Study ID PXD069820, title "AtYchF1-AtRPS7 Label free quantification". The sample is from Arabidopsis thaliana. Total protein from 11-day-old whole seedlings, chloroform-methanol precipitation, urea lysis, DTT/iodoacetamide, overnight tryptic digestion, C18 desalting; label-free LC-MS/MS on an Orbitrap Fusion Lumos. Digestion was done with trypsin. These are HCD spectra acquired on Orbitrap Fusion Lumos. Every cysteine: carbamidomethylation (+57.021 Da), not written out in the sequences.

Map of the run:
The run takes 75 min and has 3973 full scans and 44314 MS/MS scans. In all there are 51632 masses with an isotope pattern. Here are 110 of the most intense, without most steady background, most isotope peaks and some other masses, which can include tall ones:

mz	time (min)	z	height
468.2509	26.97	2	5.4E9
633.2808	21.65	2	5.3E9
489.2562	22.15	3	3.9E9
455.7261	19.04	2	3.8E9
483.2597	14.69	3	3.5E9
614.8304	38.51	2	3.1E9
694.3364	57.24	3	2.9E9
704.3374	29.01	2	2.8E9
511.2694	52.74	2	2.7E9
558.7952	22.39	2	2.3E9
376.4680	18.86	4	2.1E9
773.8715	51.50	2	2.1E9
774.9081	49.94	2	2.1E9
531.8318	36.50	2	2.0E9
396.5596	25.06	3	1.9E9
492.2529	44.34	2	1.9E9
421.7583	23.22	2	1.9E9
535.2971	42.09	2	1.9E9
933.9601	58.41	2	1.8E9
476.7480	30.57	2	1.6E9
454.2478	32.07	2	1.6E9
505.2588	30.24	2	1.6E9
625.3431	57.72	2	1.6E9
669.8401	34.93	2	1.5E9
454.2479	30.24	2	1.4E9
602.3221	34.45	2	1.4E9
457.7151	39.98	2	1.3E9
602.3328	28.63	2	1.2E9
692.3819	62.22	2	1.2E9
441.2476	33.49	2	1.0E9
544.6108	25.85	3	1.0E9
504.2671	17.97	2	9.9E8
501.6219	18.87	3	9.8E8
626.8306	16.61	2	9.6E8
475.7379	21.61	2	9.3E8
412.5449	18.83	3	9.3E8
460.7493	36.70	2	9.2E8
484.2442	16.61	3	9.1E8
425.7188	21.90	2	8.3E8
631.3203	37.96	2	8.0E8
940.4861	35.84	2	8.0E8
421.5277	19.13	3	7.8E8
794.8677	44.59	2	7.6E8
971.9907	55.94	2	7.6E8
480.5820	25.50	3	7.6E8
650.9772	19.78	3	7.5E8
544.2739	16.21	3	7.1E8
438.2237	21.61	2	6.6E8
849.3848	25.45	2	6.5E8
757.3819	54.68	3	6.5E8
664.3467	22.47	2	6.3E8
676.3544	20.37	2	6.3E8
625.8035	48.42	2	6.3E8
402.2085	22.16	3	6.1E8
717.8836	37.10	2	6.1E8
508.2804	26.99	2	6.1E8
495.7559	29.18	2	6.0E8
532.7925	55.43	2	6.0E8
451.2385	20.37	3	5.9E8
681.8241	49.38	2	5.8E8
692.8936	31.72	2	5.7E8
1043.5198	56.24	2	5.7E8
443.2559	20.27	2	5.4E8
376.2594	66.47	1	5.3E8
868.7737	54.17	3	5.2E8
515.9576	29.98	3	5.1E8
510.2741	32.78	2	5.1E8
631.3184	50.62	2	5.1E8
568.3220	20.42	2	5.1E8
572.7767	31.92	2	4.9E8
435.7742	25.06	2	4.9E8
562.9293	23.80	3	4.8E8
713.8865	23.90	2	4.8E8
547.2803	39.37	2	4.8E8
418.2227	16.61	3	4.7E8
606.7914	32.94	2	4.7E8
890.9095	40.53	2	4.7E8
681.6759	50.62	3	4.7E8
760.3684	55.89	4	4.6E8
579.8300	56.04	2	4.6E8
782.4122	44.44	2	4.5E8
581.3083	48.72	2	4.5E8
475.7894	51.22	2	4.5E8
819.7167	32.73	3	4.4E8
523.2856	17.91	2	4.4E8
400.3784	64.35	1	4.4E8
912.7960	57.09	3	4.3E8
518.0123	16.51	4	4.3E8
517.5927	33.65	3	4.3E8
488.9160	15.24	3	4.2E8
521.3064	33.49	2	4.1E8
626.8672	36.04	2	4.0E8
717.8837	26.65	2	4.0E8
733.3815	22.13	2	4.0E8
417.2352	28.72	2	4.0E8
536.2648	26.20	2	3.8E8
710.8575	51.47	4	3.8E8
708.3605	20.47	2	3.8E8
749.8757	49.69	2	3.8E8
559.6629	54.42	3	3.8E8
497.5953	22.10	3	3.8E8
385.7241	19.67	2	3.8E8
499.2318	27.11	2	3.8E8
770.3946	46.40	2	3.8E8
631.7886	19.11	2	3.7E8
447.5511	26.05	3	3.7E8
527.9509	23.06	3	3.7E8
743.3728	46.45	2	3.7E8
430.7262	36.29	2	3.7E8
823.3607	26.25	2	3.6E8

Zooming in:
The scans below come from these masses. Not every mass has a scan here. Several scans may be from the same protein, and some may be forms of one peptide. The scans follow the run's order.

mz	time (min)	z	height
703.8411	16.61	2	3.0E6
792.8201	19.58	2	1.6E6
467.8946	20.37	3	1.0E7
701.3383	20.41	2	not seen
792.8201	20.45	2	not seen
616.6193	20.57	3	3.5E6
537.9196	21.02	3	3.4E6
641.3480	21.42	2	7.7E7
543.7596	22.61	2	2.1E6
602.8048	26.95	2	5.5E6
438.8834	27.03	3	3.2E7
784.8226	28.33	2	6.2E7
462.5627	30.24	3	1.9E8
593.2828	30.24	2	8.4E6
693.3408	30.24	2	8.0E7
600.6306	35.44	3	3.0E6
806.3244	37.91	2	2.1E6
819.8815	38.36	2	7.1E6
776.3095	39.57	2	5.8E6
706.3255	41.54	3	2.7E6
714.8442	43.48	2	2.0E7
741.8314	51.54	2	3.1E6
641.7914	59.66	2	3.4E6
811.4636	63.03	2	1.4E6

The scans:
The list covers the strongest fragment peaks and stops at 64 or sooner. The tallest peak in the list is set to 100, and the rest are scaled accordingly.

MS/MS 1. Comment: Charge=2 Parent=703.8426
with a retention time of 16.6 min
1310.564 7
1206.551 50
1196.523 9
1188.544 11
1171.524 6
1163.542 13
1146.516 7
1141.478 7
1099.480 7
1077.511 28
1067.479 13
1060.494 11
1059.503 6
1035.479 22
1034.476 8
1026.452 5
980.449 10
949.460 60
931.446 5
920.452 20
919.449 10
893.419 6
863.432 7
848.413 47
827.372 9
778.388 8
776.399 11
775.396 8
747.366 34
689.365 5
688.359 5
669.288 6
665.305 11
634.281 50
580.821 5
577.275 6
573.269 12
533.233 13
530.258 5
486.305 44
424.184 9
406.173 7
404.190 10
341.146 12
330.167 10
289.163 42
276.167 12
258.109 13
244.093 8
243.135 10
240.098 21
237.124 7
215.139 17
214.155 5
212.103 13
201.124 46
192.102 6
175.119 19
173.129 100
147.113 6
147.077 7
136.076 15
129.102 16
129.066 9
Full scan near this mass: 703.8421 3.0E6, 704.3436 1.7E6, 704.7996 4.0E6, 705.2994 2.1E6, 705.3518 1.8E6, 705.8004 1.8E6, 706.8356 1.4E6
Ions assigned: 175.119 y1; 289.163 y2; 404.190 y3; 533.233 y4; 634.281 y5; 747.366 y6; 848.413 y7; 949.460 y8; 1077.511 y9; 201.124 b2; 330.167 b3; 931.446 y8-H2O; 1059.503 y9-H2O; 1060.494 y9-NH3; 530.258 y9-H2O^2; 1188.544 y10-H2O; 173.129 a2; 215.139 internal TL; 240.098 internal EQ-H2O; 258.109 internal EQ
Proposed sequence: TVEQTTLTEDNR
Conf.: secure
Runners-up: none
Protein: D-3-phosphoglycerate dehydrogenase 2, chloroplastic (PGDH2, O04130)

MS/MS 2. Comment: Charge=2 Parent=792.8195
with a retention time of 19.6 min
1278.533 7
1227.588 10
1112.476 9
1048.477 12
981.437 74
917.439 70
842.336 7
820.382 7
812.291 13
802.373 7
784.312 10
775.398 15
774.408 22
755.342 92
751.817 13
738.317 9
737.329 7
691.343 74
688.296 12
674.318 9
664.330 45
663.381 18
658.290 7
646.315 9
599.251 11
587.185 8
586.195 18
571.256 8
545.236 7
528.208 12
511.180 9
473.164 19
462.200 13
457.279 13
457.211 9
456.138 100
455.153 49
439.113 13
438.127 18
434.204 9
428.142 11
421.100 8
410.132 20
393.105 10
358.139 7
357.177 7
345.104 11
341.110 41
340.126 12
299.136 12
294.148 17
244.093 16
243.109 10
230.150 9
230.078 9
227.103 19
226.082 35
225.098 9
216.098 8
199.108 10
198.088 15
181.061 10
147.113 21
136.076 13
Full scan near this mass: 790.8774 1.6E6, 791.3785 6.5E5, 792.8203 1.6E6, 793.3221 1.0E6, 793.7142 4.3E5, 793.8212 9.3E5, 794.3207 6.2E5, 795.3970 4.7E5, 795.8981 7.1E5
Ions assigned: 147.113 y1; 294.148 y2; 457.211 y3; 571.256 y4; 658.290 y5; 755.342 y6; 981.437 y8; 1112.476 y9; 243.109 b2; 358.139 b3; 473.164 b4; 230.150 y2-CH4SO; 691.343 y6-CH4SO; 737.329 y6-H2O; 738.317 y6-NH3; 820.382 y7-CH4SO; 917.439 y8-CH4SO; 1048.477 y9-CH4SO; 1278.533 y11-CH4SO; 225.098 b2-H2O; 226.082 b2-NH3; 340.126 b3-H2O; 341.110 b3-NH3; 455.153 b4-H2O; 456.138 b4-NH3; 586.195 b5-H2O; 812.291 b7-H2O; 784.312 p-NH3^2; 199.108 internal PE-CO; 227.103 internal PE; 230.078 internal ND; 299.136 internal PSN; 345.104 internal NDD; 462.200 internal PSNY; 688.296 internal PEPSNY; 136.076 imm. Y
Proposed sequence: QNDDMPEPSNYM(+15.99)K
Conf.: secure
Runners-up: none
Protein: MLP-like protein 328 (MLP328, Q9ZVF3)

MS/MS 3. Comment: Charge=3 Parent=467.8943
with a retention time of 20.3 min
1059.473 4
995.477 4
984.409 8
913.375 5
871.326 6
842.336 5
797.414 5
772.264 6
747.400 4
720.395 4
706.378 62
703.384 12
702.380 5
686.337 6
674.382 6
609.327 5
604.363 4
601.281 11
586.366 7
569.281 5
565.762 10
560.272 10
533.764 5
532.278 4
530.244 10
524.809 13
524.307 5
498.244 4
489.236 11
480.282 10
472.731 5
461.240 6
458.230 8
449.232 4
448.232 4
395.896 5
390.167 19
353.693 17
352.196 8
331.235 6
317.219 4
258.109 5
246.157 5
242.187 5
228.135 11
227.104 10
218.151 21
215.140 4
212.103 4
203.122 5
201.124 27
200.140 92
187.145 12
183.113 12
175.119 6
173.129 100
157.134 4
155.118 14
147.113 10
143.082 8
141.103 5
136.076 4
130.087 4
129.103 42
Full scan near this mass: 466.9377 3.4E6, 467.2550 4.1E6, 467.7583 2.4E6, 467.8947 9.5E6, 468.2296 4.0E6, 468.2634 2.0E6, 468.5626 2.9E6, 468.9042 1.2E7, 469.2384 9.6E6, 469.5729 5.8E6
Ions assigned: 218.151 y2; 331.235 y3; 797.414 y7; 472.731 y8^2; 1059.473 y9; 530.244 y9^2; 565.762 y10^2; 601.281 y11^2; 201.124 b2; 458.230 b5; 200.140 y2-H2O; 995.477 y9-CH4SO; 498.244 y9-CH4SO^2; 533.764 y10-CH4SO^2; 569.281 y11-CH4SO^2; 183.113 b2-H2O; 173.129 a2; 258.109 internal AAD
Proposed sequence: SLAADM(+15.99)DDHVLKA
Conf.: secure
Runners-up: none
Protein: MLP-like protein 328 (MLP328, Q9ZVF3)
Further peaks fit a co-eluting peptide: NIPEYVAK, 2+, precursor 467.26. Ions: 147.113 y1; 228.135 b2; 317.219 y3; 480.282 y4; 609.327 y5; 706.378 y6

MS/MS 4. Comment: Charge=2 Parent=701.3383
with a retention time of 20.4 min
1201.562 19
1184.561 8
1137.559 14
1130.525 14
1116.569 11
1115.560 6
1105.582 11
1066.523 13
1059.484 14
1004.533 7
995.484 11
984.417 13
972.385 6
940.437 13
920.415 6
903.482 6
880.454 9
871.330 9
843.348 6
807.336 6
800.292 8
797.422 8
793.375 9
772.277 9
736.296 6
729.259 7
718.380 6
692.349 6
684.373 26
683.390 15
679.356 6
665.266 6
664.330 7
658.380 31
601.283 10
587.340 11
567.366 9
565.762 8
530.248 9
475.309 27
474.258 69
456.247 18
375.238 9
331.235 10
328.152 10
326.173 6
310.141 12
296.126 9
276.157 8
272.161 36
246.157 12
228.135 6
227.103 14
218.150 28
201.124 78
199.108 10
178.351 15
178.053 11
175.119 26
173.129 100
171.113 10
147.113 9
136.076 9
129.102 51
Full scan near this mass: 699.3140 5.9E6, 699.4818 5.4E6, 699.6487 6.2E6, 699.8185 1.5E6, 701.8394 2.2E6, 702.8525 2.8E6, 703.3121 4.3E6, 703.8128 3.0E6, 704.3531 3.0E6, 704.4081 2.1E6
Same neutral mass as scan 3, at another charge and at about the same time. Recurring here: scan 3's b2, y2, y3, y7, y9, y9^2, y10^2 and y11^2.
Ions assigned: 218.150 y2; 331.235 y3; 567.366 y5; 797.422 y7; 1059.484 y9; 530.248 y9^2; 1130.525 y10; 565.762 y10^2; 1201.562 y11; 601.283 y11^2; 201.124 b2; 272.161 b3; 972.385 b9; 880.454 y8-CH4SO; 995.484 y9-CH4SO; 1066.523 y10-CH4SO; 1137.559 y11-CH4SO; 173.129 a2; 692.349 p-H2O^2
Proposed sequence: SLAADM(+15.99)DDHVLKA
Conf.: secure
Runners-up: none
Protein: MLP-like protein 328 (MLP328, Q9ZVF3)

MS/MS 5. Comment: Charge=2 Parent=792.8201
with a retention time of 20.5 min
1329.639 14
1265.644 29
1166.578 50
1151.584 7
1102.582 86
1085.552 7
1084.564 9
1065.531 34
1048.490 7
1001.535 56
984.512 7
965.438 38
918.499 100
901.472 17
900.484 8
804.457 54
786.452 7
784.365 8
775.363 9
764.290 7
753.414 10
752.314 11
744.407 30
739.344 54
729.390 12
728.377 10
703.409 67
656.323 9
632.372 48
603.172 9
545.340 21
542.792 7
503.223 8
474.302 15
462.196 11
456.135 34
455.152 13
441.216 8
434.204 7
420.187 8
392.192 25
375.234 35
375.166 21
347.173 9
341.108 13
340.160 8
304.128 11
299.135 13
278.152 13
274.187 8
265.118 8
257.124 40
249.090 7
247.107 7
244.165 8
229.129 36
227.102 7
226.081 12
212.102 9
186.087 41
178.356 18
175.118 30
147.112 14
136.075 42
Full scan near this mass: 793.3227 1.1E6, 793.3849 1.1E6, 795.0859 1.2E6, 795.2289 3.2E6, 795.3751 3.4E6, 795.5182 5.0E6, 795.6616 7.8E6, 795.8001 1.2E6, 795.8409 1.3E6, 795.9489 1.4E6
Ions assigned: 147.112 y1; 278.152 y2; 441.216 y3; 739.344 y6; 965.438 y8; 226.081 b2-NH3; 341.108 b3-NH3; 455.152 b4-H2O; 456.135 b4-NH3; 603.172 b5-NH3; 136.075 imm. Y
Proposed sequence: QNDDM(+15.99)PEPSNYMK
Conf.: probable
Runners-up: none
Protein: MLP-like protein 328 (MLP328, Q9ZVF3)
Further peaks fit a co-eluting peptide: AGGAYTM(+15.99)NTASAVTVR, 2+, precursor 793.39. Ions: 175.118 y1; 186.087 b3; 257.124 b4; 274.187 y2; 375.234 y3; 420.187 b5; 474.302 y4; 545.340 y5; 632.372 y6; 703.409 y7; 804.457 y8; 918.499 y9; 1065.531 y10; 1166.578 y11; 1329.639 y12

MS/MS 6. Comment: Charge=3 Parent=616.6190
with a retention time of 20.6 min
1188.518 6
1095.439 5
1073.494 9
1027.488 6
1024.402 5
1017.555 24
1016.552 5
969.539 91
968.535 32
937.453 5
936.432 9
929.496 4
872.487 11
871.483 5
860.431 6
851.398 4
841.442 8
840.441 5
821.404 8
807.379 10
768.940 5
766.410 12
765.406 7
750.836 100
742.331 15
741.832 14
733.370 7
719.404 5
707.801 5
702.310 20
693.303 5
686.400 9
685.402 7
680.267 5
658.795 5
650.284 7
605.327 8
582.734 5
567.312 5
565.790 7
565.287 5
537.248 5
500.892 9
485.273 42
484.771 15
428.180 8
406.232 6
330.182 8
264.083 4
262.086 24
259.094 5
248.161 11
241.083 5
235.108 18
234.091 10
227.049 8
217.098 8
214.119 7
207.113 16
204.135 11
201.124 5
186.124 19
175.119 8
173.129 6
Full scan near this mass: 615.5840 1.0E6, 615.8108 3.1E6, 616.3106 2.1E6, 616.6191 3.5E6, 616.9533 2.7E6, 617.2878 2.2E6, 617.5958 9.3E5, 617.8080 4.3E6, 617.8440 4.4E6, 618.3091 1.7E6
Ions assigned: 248.161 y2; 406.232 y4; 605.327 y7; 821.404 y9; 936.432 y10; 1073.494 y11; 537.248 y11^2; 1188.518 y12; 658.795 y13^2; 702.310 y14^2; 750.836 y15^2; 500.892 y15^3; 807.379 y16^2; 235.108 b2; 650.284 y13-NH3^2; 693.303 y14-H2O^2; 741.832 y15-H2O^2; 217.098 b2-H2O; 330.182 b3-H2O; 207.113 a2; 428.180 internal PSQD; 680.267 internal PSQDHD; 742.331 y15-H2O^2+i
Proposed sequence: FSIPSQDHDSEGAASATK
Conf.: secure
Runners-up: none
Protein: CHCH domain-containing protein (At4g23760, A0A178V4Q4)

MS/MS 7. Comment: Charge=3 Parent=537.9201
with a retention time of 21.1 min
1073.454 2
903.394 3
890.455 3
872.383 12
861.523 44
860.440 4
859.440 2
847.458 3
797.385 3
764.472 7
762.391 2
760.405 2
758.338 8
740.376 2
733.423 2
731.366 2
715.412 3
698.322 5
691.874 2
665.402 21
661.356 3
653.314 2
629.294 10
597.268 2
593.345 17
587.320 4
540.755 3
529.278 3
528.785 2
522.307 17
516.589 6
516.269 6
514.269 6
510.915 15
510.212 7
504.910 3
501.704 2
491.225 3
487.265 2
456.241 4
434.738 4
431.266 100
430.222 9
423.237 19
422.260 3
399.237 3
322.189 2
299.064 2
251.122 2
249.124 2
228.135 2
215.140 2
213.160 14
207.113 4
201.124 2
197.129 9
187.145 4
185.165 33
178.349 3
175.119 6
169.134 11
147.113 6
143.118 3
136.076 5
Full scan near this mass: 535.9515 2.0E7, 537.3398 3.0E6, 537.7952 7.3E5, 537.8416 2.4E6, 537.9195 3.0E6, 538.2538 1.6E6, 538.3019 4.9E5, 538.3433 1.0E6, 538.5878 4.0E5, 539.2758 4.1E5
Ions assigned: 175.119 y1; 322.189 y2; 423.237 y3; 522.307 y4; 593.345 y5; 740.376 y6; 399.237 b3; 514.269 b4; 629.294 b5; 758.338 b6; 872.383 b7; 510.212 b8^2; 249.124 b4-NH3^2; 501.704 b8-NH3^2; 516.589 p-CH4SO^3
Proposed sequence: REIDDENM(+15.99)AVTFR
Conf.: secure
Runners-up: none
Protein: MLP-like protein 328 (MLP328, Q9ZVF3)

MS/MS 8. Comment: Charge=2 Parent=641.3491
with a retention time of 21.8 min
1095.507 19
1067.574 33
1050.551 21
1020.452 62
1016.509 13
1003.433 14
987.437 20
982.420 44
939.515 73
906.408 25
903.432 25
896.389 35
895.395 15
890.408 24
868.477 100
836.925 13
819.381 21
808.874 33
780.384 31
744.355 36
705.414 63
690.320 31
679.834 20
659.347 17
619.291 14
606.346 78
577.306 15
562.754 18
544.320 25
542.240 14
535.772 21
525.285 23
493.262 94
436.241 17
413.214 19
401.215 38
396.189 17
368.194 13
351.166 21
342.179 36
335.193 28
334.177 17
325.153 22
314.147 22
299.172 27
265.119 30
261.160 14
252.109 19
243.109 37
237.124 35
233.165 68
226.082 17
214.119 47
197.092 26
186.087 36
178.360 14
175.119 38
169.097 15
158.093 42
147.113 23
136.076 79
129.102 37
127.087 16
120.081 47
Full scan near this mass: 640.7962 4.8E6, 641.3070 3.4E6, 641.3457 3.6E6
Ions assigned: none
Proposed sequence: no reliable match
Seems to contain ions of: VNQAYVIGTSTK, 2+, precursor 640.85. Ions: 147.113 y1; 214.119 b2; 335.193 y3; 342.179 b3; 413.214 b4; 436.241 y4; 493.262 y5; 606.346 y6; 705.414 y7; 868.477 y8; 939.515 y9; 1067.574 y10

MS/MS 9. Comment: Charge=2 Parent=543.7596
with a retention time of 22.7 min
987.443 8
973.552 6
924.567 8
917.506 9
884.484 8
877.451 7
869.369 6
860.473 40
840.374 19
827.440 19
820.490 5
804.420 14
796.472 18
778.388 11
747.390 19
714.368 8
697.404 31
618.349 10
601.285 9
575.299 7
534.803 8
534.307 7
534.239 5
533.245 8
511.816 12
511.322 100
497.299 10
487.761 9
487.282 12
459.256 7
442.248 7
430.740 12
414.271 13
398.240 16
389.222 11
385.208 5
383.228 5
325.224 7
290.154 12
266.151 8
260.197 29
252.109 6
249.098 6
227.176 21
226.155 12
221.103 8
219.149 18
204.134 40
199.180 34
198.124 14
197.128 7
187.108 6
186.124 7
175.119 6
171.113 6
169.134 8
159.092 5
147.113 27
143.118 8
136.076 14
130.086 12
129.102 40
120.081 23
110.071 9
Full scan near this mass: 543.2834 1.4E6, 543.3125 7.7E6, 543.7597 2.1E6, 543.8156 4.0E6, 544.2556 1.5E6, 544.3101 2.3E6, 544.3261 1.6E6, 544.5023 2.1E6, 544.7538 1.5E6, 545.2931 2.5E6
Ions assigned: 147.113 y1; 840.374 y7; 987.443 y8; 129.102 y1-H2O; 130.086 y1-NH3; 219.149 a2; 120.081 imm. F
Proposed sequence: VFNDETFSK
Conf.: probable
Runners-up: none
Protein: D-3-phosphoglycerate dehydrogenase 2, chloroplastic (PGDH2, O04130)
Further peaks fit a co-eluting peptide: LLIEKDDLK, 2+, precursor 543.82. Ions: 227.176 b2; 260.197 y2; 618.349 y5; 747.390 y6; 860.473 y7; 973.552 y8

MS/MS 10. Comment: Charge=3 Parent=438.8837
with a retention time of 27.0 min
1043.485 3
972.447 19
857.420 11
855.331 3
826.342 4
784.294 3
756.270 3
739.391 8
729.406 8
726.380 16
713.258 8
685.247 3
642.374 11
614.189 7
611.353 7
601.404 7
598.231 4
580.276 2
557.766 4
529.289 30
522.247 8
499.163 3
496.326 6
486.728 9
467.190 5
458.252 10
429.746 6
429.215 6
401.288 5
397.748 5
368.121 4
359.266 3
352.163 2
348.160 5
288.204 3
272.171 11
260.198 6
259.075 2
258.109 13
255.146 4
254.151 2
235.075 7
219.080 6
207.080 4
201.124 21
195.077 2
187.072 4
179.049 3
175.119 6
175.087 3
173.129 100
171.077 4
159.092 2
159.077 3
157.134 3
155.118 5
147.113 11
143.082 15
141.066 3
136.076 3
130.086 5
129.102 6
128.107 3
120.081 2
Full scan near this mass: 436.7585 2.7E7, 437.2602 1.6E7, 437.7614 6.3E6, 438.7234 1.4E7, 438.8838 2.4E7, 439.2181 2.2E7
Relative to scan 3, the neutral mass is about 87.03 Da lighter. The peaks in common include scan 3's b2. Shifted by that mass, divided by the ion's charge: scan 3's y8^2 to 429.215 (y7^2 here), y9 to 972.447 (y8 here), y9^2 to 486.728 (y8^2 here), y10^2 to 522.247 (y9^2 here), y11^2 to 557.766 (y10^2 here).
Ions assigned: 147.113 y1; 260.198 y2; 359.266 y3; 496.326 y4; 611.353 y5; 726.380 y6; 857.420 y7; 429.215 y7^2; 972.447 y8; 486.728 y8^2; 1043.485 y9; 522.247 y9^2; 557.766 y10^2; 201.124 b2; 129.102 y1-H2O; 130.086 y1-NH3; 254.151 b3-H2O; 173.129 a2; 143.082 internal AA; 159.077 internal AD-CO; 187.072 internal AD; 258.109 internal AAD; 352.163 internal DHV; 368.121 internal DDH; 467.190 internal DDHV; 499.163 internal MDDH
Proposed sequence: SLAADMDDHVLK
Conf.: secure
Runners-up: none
Protein: MLP-like protein 328 (MLP328, Q9ZVF3)
Further peaks fit a co-eluting peptide: M(+15.99)SIAWPR, 2+, precursor 438.72. Ions: 175.119 y1; 235.075 b2; 272.171 y2; 348.160 b3; 458.252 y3; 529.289 y4; 642.374 y5; 729.406 y6

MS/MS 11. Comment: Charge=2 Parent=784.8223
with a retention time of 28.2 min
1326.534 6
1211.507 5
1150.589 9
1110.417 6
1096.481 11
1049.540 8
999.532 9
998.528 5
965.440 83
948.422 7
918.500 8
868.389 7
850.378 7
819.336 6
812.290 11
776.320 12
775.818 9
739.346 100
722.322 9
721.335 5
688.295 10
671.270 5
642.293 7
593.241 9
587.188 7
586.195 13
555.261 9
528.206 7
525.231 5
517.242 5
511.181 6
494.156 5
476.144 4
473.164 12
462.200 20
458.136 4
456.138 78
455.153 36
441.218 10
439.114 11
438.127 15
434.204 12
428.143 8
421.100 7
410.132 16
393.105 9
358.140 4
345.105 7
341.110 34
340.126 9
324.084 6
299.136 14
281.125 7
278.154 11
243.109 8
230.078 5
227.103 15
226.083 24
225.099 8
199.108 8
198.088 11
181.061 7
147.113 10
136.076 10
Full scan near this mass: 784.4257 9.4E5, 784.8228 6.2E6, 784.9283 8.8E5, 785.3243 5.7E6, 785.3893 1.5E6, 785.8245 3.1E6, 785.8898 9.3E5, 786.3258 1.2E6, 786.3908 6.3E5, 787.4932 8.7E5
Compared with scan 2, this peptide measures about 15.99 Da lighter. Shared peaks include scan 2's b2, b3, b4 and y1. Moved by the same mass: scan 2's y2 to 278.154, y3 to 441.218, y4 to 555.261, y5 to 642.293, y6 to 739.346.
Ions assigned: 147.113 y1; 278.154 y2; 441.218 y3; 555.261 y4; 642.293 y5; 739.346 y6; 868.389 y7; 965.440 y8; 1096.481 y9; 1211.507 y10; 1326.534 y11; 243.109 b2; 358.140 b3; 473.164 b4; 721.335 y6-H2O; 722.322 y6-NH3; 850.378 y7-H2O; 948.422 y8-NH3; 225.099 b2-H2O; 226.083 b2-NH3; 340.126 b3-H2O; 341.110 b3-NH3; 455.153 b4-H2O; 456.138 b4-NH3; 586.195 b5-H2O; 812.290 b7-H2O; 1110.417 b10-H2O; 775.818 p-H2O^2; 199.108 internal PE-CO; 227.103 internal PE; 230.078 internal ND; 281.125 internal PSN-H2O; 299.136 internal PSN; 345.105 internal NDD; 462.200 internal PSNY; 476.144 internal NDDM; 525.231 internal PEPSN; 593.241 internal PSNYM; 688.295 internal PEPSNY; 136.076 imm. Y; 776.320 p-H2O^2+i
Proposed sequence: QNDDMPEPSNYMK
Conf.: secure
Runners-up: none
Protein: MLP-like protein 328 (MLP328, Q9ZVF3)

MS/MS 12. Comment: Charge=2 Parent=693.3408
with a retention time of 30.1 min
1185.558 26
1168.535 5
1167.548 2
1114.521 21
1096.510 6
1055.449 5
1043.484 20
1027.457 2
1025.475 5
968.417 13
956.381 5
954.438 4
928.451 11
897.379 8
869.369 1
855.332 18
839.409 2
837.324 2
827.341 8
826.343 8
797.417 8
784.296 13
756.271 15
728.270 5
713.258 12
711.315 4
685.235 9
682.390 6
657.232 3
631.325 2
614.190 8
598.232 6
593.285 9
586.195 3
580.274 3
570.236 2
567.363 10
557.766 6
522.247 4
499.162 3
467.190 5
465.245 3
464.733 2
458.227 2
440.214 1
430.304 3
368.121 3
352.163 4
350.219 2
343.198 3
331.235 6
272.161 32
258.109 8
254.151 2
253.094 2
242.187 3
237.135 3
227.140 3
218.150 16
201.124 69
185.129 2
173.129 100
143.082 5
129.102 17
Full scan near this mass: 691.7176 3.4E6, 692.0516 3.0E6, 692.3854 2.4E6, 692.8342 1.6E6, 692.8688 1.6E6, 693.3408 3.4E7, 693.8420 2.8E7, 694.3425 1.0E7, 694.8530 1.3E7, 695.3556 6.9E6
Compared with scan 3, the neutral mass is about 15.99 Da lighter. Recurring here: that scan's b2, b5, y2, y3 and y7. Moved by the same mass, divided by the ion's charge: that scan's y8^2 to 464.733, y9 to 1043.484, y9^2 to 522.247, y10^2 to 557.766, y11^2 to 593.285.
Ions assigned: 218.150 y2; 331.235 y3; 430.304 y4; 567.363 y5; 682.390 y6; 797.417 y7; 928.451 y8; 464.733 y8^2; 1043.484 y9; 522.247 y9^2; 1114.521 y10; 557.766 y10^2; 1185.558 y11; 593.285 y11^2; 201.124 b2; 272.161 b3; 343.198 b4; 458.227 b5; 956.381 b9; 1055.449 b10; 1168.535 b11; 1025.475 y9-H2O; 1096.510 y10-H2O; 1167.548 y11-H2O; 254.151 b3-H2O; 440.214 b5-H2O; 173.129 a2; 1027.457 a10; 143.082 internal AA; 185.129 internal LA; 237.135 internal HV; 242.187 internal LK; 253.094 internal DH; 258.109 internal AAD; 350.219 internal HVL; 352.163 internal DHV; 368.121 internal DDH; 465.245 internal DHVL; 467.190 internal DDHV; 499.162 internal MDDH
Proposed sequence: SLAADMDDHVLKA
Conf.: secure
Runners-up: none
Protein: MLP-like protein 328 (MLP328, Q9ZVF3)

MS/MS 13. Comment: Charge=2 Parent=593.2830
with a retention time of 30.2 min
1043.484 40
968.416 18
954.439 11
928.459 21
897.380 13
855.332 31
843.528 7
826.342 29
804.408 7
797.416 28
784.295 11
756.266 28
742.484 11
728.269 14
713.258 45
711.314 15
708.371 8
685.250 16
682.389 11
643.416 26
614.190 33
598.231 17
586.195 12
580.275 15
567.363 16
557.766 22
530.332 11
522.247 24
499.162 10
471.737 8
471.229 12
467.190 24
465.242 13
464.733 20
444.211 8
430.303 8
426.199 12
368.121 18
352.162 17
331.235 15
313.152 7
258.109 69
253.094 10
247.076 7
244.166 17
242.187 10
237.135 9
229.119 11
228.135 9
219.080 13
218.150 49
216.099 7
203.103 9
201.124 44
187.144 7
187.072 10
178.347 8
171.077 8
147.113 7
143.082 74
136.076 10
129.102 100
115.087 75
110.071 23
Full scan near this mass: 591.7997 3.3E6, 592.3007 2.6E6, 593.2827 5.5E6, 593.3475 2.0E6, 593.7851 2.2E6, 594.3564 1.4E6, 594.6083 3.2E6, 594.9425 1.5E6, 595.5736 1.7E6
Relative to scan 12, this peptide measures about 200.12 Da lighter. The two peak together, so the shorter may have broken off the longer in the ion source. Shared peaks include that scan's y5, y6, y7, y8, y8^2, y9, y9^2 and y10^2. Moved by the same mass: scan 12's b4 to 143.082 (b2 here), b5 to 258.109 (b3 here), b9 to 756.266 (b7 here), b10 to 855.332 (b8 here), b11 to 968.416 (b9 here).
Ions assigned: 218.150 y2; 331.235 y3; 430.303 y4; 567.363 y5; 682.389 y6; 797.416 y7; 928.459 y8; 464.733 y8^2; 1043.484 y9; 522.247 y9^2; 557.766 y10^2; 143.082 b2; 258.109 b3; 756.266 b7; 855.332 b8; 968.416 b9; 201.124 y2-NH3; 115.087 a2; 728.269 a7; 187.072 internal AD; 219.080 internal DM-CO; 237.135 internal HV; 242.187 internal LK; 247.076 internal DM; 253.094 internal DH; 352.162 internal DHV; 368.121 internal DDH; 467.190 internal DDHV; 499.162 internal MDDH; 110.071 imm. H
Proposed sequence: AADMDDHVLKA
Conf.: secure
Runners-up: none
Protein: MLP-like protein 328 (MLP328, Q9ZVF3)

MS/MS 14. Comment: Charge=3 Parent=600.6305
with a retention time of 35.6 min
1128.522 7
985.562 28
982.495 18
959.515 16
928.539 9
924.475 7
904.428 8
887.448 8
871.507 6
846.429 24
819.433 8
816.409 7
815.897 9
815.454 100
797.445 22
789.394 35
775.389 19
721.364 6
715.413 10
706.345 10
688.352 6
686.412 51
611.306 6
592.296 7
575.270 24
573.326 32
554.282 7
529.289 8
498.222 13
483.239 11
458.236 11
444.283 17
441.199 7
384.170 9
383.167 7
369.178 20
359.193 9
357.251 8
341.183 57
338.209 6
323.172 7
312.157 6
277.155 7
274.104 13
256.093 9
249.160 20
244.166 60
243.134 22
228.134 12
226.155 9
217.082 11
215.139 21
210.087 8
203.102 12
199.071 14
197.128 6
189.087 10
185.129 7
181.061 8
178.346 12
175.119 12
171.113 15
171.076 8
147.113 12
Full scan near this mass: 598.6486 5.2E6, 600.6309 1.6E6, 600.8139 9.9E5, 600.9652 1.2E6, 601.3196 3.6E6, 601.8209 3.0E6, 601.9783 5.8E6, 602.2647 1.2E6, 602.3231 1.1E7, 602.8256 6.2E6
Ions assigned: 175.119 y1; 458.236 y4; 789.394 y7; 904.428 y8; 1128.522 y10; 721.364 y13^2; 171.113 b2; 228.134 b3
Proposed sequence: GLGMTVISHDPYAPADR
Conf.: probable
Runners-up: none
Protein: D-3-phosphoglycerate dehydrogenase 2, chloroplastic (PGDH2, O04130)
Further peaks fit a co-eluting peptide: ESGIELESLPK, 2+, precursor 601.32. Ions: 147.113 y1; 217.082 b2; 244.166 y2; 274.104 b3; 357.251 y3; 444.283 y4; 573.326 y5; 686.412 y6; 815.454 y7; 928.539 y8; 985.562 y9

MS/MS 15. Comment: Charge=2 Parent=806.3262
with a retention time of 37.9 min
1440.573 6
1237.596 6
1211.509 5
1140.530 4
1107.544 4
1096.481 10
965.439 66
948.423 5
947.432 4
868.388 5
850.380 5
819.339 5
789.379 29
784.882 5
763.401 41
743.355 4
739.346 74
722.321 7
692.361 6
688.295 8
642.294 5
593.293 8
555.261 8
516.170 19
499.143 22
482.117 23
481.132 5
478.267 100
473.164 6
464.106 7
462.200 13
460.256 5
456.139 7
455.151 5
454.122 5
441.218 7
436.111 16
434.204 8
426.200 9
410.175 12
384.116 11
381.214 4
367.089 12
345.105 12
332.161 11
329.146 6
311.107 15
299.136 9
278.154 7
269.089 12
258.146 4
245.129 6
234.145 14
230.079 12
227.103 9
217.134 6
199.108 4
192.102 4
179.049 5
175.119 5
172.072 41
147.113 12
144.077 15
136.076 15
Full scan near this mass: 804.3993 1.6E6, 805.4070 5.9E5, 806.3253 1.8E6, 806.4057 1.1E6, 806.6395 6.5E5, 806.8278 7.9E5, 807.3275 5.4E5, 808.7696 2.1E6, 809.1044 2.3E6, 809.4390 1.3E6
Relative to scan 11, the neutral mass is about 43.01 Da heavier. Shared peaks include scan 11's y3, y4, y5, y6, y7, y8, y9 and y10. Shifted by that mass: that scan's b4 to 516.170.
Ions assigned: 147.113 y1; 278.154 y2; 441.218 y3; 555.261 y4; 642.294 y5; 739.346 y6; 868.388 y7; 965.439 y8; 1096.481 y9; 1211.509 y10; 1440.573 y12; 172.072 b1; 516.170 b4; 722.321 y6-NH3; 850.380 y7-H2O; 947.432 y8-H2O; 948.423 y8-NH3; 269.089 b2-NH3; 384.116 b3-NH3; 499.143 b4-NH3; 144.077 a1; 199.108 internal PE-CO; 227.103 internal PE; 230.079 internal ND; 299.136 internal PSN; 345.105 internal NDD; 462.200 internal PSNY; 688.295 internal PEPSNY; 136.076 imm. Y
Proposed sequence: (+43.01)-QNDDMPEPSNYMK
Conf.: probable
Runners-up: none
Protein: MLP-like protein 328 (MLP328, Q9ZVF3)

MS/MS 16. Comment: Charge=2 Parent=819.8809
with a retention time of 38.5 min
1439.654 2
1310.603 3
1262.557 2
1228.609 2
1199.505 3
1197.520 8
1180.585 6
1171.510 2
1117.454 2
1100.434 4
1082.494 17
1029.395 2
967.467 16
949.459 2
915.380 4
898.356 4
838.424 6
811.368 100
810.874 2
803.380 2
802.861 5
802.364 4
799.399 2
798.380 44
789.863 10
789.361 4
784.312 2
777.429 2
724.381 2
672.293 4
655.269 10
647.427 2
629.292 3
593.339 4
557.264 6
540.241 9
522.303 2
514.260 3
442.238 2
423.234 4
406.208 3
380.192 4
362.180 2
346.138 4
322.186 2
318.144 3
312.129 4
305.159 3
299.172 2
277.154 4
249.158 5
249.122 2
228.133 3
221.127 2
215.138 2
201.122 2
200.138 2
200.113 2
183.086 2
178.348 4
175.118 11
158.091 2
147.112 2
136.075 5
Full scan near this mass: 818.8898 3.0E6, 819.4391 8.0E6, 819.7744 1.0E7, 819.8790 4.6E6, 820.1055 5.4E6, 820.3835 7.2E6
Against scan 7, the neutral mass is about 27.01 Da heavier. Shared peaks include scan 7's y1, y2, y3, y4 and y5.
Ions assigned: 175.118 y1; 322.186 y2; 423.234 y3; 522.303 y4; 593.339 y5; 724.381 y6; 838.424 y7; 967.467 y8; 1082.494 y9; 1197.520 y10; 1310.603 y11; 1439.654 y12; 200.113 b1; 442.238 b3; 557.264 b4; 672.293 b5; 915.380 b7; 1117.454 b9; 158.091 y1-NH3; 305.159 y2-NH3; 406.208 y3-NH3; 949.459 y8-H2O; 312.129 b2-NH3; 540.241 b4-NH3; 655.269 b5-NH3; 784.312 b6-NH3; 898.356 b7-NH3; 1029.395 b8-NH3; 1100.434 b9-NH3; 1199.505 b10-NH3; 810.874 p-H2O^2; 811.368 p-NH3^2; 201.122 internal VT; 221.127 internal TF-CO; 249.122 internal TF
Proposed sequence: (+43.01)-REIDDENMAVTFR
Conf.: probable
Runners-up: none
Protein: MLP-like protein 328 (MLP328, Q9ZVF3)

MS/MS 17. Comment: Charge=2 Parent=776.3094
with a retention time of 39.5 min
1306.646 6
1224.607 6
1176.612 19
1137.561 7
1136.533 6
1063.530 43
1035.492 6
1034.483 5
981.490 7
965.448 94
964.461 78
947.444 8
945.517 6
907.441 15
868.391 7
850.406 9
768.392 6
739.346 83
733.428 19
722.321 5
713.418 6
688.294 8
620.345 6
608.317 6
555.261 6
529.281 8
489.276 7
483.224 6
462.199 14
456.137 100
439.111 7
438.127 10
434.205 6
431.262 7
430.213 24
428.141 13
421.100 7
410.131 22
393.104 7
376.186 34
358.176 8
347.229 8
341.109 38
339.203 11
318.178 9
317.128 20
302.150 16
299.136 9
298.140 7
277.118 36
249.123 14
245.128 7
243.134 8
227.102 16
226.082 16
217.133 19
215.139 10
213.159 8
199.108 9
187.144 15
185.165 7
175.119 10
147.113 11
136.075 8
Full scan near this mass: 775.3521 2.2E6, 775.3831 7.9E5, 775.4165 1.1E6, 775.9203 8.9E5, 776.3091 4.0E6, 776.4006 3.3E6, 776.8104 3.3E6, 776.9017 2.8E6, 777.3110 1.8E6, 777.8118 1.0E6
Compared with scan 11, this peptide measures about 17.03 Da lighter. Shared peaks include scan 11's y1, y4, y6, y7 and y8. Moved by the same mass: scan 11's b2 to 226.082, b3 to 341.109, b4 to 456.137.
Ions assigned: 147.113 y1; 555.261 y4; 739.346 y6; 868.391 y7; 965.448 y8; 483.224 y8^2; 226.082 b2; 341.109 b3; 456.137 b4; 722.321 y6-NH3; 438.127 b4-H2O; 439.111 b4-NH3; 428.141 a4; 299.136 internal PSN; 462.199 internal PSNY; 688.294 internal PEPSNY; 136.075 imm. Y
Proposed sequence: (-17.03)-QNDDMPEPSNYMK
Conf.: secure
Runners-up: none
Protein: MLP-like protein 328 (MLP328, Q9ZVF3)
Further peaks fit a co-eluting peptide: EFVIVGGGNAAGYAAR, 2+, precursor 776.40. Ions: 175.119 y1; 277.118 b2; 376.186 b3; 608.317 y6; 907.441 y10; 964.461 y11; 1063.530 y12; 1176.612 y13; 1306.646 b14

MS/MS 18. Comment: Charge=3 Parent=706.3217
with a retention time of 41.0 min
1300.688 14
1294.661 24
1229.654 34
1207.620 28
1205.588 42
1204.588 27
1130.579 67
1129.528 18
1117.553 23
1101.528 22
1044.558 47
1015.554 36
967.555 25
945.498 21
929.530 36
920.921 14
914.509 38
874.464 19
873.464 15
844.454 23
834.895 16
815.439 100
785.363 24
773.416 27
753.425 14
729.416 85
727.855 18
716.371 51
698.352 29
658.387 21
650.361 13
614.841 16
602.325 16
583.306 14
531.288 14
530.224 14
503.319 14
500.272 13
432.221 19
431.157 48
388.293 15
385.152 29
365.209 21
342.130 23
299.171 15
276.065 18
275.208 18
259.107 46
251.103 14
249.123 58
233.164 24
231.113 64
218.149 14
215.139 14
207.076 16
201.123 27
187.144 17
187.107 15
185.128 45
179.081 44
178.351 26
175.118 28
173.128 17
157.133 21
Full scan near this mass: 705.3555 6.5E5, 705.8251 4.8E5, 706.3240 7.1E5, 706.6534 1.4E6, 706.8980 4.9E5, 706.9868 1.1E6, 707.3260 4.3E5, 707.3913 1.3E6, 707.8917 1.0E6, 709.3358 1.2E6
Ions assigned: 275.208 y2; 388.293 y3; 503.319 y4; 729.416 y6; 365.209 y6^2; 929.530 y8; 1044.558 y9; 1207.620 y10; 1294.661 y11; 727.855 y12^2; 785.363 y13^2; 834.895 y14^2; 920.921 y16^2; 259.107 b2-H2O; 431.157 b4-H2O; 530.224 b5-H2O; 249.123 a2; 342.130 internal PED; 583.306 internal PEDLK
Proposed sequence: EFGDVDCSYDLSPEDLKK
Conf.: secure
Runners-up: none
Protein: D-3-phosphoglycerate dehydrogenase 2, chloroplastic (PGDH2, O04130)

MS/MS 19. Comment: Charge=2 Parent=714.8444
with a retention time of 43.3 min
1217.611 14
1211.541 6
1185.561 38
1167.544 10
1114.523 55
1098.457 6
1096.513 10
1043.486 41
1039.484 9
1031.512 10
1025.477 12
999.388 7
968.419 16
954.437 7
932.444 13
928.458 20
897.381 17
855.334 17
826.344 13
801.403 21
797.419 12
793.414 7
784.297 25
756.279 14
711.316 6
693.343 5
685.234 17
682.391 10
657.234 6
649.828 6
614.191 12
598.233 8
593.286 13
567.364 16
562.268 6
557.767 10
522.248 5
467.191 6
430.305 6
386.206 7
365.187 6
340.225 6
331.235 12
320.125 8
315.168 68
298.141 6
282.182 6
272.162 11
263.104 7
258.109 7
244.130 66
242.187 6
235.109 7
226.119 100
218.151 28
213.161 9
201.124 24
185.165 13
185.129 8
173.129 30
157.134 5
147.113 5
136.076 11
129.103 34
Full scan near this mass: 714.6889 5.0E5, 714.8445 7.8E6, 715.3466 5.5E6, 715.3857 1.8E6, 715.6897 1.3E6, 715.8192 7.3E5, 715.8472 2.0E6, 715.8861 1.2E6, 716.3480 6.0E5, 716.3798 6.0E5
Relative to scan 12, this peptide measures about 43.01 Da heavier. Shared peaks include that scan's y7, y8, y9, y9^2, y10, y10^2, y11 and y11^2. Moved by the same mass: scan 12's b2 to 244.130, b3 to 315.168, b4 to 386.206, b9 to 999.388, b10 to 1098.457.
Ions assigned: 218.151 y2; 331.235 y3; 430.305 y4; 567.364 y5; 682.391 y6; 797.419 y7; 928.458 y8; 1043.486 y9; 522.248 y9^2; 1114.523 y10; 557.767 y10^2; 1185.561 y11; 593.286 y11^2; 649.828 y12^2; 244.130 b2; 315.168 b3; 386.206 b4; 999.388 b9; 1098.457 b10; 1211.541 b11; 201.124 y2-NH3; 1025.477 y9-H2O; 1096.513 y10-H2O; 1167.544 y11-H2O; 226.119 b2-H2O; 157.134 internal LA-CO; 185.129 internal LA; 185.165 internal VL-CO; 213.161 internal VL; 242.187 internal LK; 258.109 internal AAD; 467.191 internal DDHV
Proposed sequence: (+43.01)-SLAADMDDHVLKA
Conf.: probable
Runners-up: none
Protein: MLP-like protein 328 (MLP328, Q9ZVF3)

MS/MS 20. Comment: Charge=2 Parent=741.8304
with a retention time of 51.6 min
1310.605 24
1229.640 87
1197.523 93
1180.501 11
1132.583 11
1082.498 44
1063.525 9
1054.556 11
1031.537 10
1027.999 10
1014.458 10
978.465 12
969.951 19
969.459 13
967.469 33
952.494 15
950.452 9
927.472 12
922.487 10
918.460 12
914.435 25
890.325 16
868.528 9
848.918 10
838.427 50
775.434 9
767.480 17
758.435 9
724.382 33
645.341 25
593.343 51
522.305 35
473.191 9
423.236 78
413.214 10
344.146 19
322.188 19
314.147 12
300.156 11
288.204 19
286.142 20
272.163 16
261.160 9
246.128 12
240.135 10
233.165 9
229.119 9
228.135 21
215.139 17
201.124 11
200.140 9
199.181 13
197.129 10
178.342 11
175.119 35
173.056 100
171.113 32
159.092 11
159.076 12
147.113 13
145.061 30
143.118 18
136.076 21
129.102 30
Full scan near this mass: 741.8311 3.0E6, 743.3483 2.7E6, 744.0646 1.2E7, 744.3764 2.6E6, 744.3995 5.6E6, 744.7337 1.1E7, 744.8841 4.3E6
Compared with scan 16, this peptide measures about 156.10 Da lighter. Shared peaks include that scan's y4, y5, y6, y7, y8, y9, y10 and y11. Shifted by that mass: that scan's b3 to 286.142 (b2 here).
Ions assigned: 175.119 y1; 322.188 y2; 423.236 y3; 522.305 y4; 593.343 y5; 724.382 y6; 838.427 y7; 967.469 y8; 1082.498 y9; 1197.523 y10; 1310.605 y11; 173.056 b1; 286.142 b2; 890.325 b7; 1180.501 y10-NH3; 145.061 a1; 143.118 internal AV-CO; 171.113 internal AV; 201.124 internal VT; 229.119 internal ID; 272.163 internal AVT; 344.146 internal IDD; 473.191 internal IDDE
Proposed sequence: (+43.01)-EIDDENMAVTFR
Conf.: probable
Runners-up: none
Protein: MLP-like protein 328 (MLP328, Q9ZVF3)

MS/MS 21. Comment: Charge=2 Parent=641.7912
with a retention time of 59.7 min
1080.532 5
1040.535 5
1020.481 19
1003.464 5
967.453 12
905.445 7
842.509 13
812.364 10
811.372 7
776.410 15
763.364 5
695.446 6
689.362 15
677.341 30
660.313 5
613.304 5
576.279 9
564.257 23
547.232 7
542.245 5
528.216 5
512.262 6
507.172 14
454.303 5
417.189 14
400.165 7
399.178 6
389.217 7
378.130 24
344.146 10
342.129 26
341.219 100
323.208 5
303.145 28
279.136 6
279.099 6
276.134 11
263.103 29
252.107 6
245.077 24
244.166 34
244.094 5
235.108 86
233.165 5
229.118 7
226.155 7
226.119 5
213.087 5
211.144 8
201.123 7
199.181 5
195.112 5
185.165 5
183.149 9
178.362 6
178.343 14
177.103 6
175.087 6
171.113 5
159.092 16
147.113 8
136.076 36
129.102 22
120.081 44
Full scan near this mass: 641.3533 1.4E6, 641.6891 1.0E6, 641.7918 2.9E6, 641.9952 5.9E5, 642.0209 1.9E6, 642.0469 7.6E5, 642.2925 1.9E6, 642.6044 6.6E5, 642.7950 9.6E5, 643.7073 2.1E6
Ions assigned: 776.410 y6; 1020.481 y8; 263.103 b2; 378.130 b3; 507.172 b4; 1003.464 y8-NH3; 235.108 a2; 120.081 imm. F
Proposed sequence: FDDESRDSRR
Conf.: favoured
Runners-up: none
Protein: Flavin-containing monooxygenase FMO GS-OX2 (FMOGS-OX2, Q94K43), if the peptide is right
Further peaks fit a co-eluting peptide: GFKDQIYDIFQLLPPK, 3+, precursor 641.35. Ions: 147.113 y1; 244.166 y2; 341.219 y3; 454.303 y4; 576.279 b5; 689.362 b6; 695.446 y6; 842.509 y7; 967.453 b8; 1080.532 b9

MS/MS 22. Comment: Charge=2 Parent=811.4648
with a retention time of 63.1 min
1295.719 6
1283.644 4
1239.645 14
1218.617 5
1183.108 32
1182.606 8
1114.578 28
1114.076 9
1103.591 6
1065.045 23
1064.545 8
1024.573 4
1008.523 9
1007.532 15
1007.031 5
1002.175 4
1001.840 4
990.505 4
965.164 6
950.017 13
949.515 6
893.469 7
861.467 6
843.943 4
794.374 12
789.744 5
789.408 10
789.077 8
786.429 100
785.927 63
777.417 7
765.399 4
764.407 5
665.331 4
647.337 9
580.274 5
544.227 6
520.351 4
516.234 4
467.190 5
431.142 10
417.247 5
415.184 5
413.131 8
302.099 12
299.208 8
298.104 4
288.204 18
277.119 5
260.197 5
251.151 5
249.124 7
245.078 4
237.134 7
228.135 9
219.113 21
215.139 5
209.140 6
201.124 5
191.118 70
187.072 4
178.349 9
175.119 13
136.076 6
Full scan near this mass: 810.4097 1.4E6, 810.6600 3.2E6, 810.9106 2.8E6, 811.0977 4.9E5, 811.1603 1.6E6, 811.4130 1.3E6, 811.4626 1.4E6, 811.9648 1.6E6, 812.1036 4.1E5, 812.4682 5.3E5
Ions assigned: 260.197 y2; 520.351 y4; 1024.573 y8; 1295.719 y11; 228.135 b3
Proposed sequence: IGGVSAIEEFVFLKL
Conf.: probable
Runners-up: none
Protein: D-3-phosphoglycerate dehydrogenase 2, chloroplastic (PGDH2, O04130)
Further peaks fit a co-eluting peptide: AFEDADIIHVDDIVDPVRDLETITEELR, 4+, precursor 810.41. Ions: 175.119 y1; 219.113 b2; 288.204 y2; 417.247 y3; 647.337 y5; 861.467 y7; 990.505 y8; 1103.591 y9; 1218.617 y10

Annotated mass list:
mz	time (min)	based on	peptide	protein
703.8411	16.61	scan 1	TVEQTTLTEDNR	PGDH2
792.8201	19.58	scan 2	QNDDMPEPSNYM(+15.99)K	MLP328
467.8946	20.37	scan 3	SLAADM(+15.99)DDHVLKA	MLP328
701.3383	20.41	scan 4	SLAADM(+15.99)DDHVLKA	MLP328
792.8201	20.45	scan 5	QNDDM(+15.99)PEPSNYMK	MLP328
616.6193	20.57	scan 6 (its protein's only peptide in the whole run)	FSIPSQDHDSEGAASATK	CHCH domain-containing protein (A0A178V4Q4) (rests on one peptide)
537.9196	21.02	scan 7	REIDDENM(+15.99)AVTFR	MLP328
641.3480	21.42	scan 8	unknown	-
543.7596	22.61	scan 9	VFNDETFSK	PGDH2
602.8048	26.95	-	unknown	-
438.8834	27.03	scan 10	SLAADMDDHVLK	MLP328
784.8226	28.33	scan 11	QNDDMPEPSNYMK	MLP328
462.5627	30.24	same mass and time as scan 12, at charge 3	SLAADMDDHVLKA	MLP328
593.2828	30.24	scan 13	AADMDDHVLKA	MLP328
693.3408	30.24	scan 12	SLAADMDDHVLKA	MLP328
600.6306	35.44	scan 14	GLGMTVISHDPYAPADR	PGDH2
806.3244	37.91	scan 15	(+43.01)-QNDDMPEPSNYMK	MLP328
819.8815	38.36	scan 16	(+43.01)-REIDDENMAVTFR	MLP328
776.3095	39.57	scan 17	(-17.03)-QNDDMPEPSNYMK	MLP328
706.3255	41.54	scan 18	EFGDVDCSYDLSPEDLKK	PGDH2
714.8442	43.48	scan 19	(+43.01)-SLAADMDDHVLKA	MLP328
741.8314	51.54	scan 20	(+43.01)-EIDDENMAVTFR	MLP328
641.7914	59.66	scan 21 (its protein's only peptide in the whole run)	FDDESRDSRR (uncertain)	FMOGS-OX2, if the peptide is right (rests on one peptide)
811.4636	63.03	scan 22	IGGVSAIEEFVFLKL	PGDH2

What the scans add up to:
- Scans 1, 9, 14, 18 and 22: 5 peptides of D-3-phosphoglycerate dehydrogenase 2, chloroplastic (PGDH2, O04130). These scans cover residues 54-65, 101-118, 242-258, 292-300 and 610-624 of its 624 residues.
- Scans 2, 3, 4, 5, 7, 10, 11, 12, 13, 15, 16, 17, 19 and 20: 6 peptides of MLP-like protein 328 (MLP328, Q9ZVF3). These scans cover residues 73-85, 123-135 and 139-151 of its 151 residues.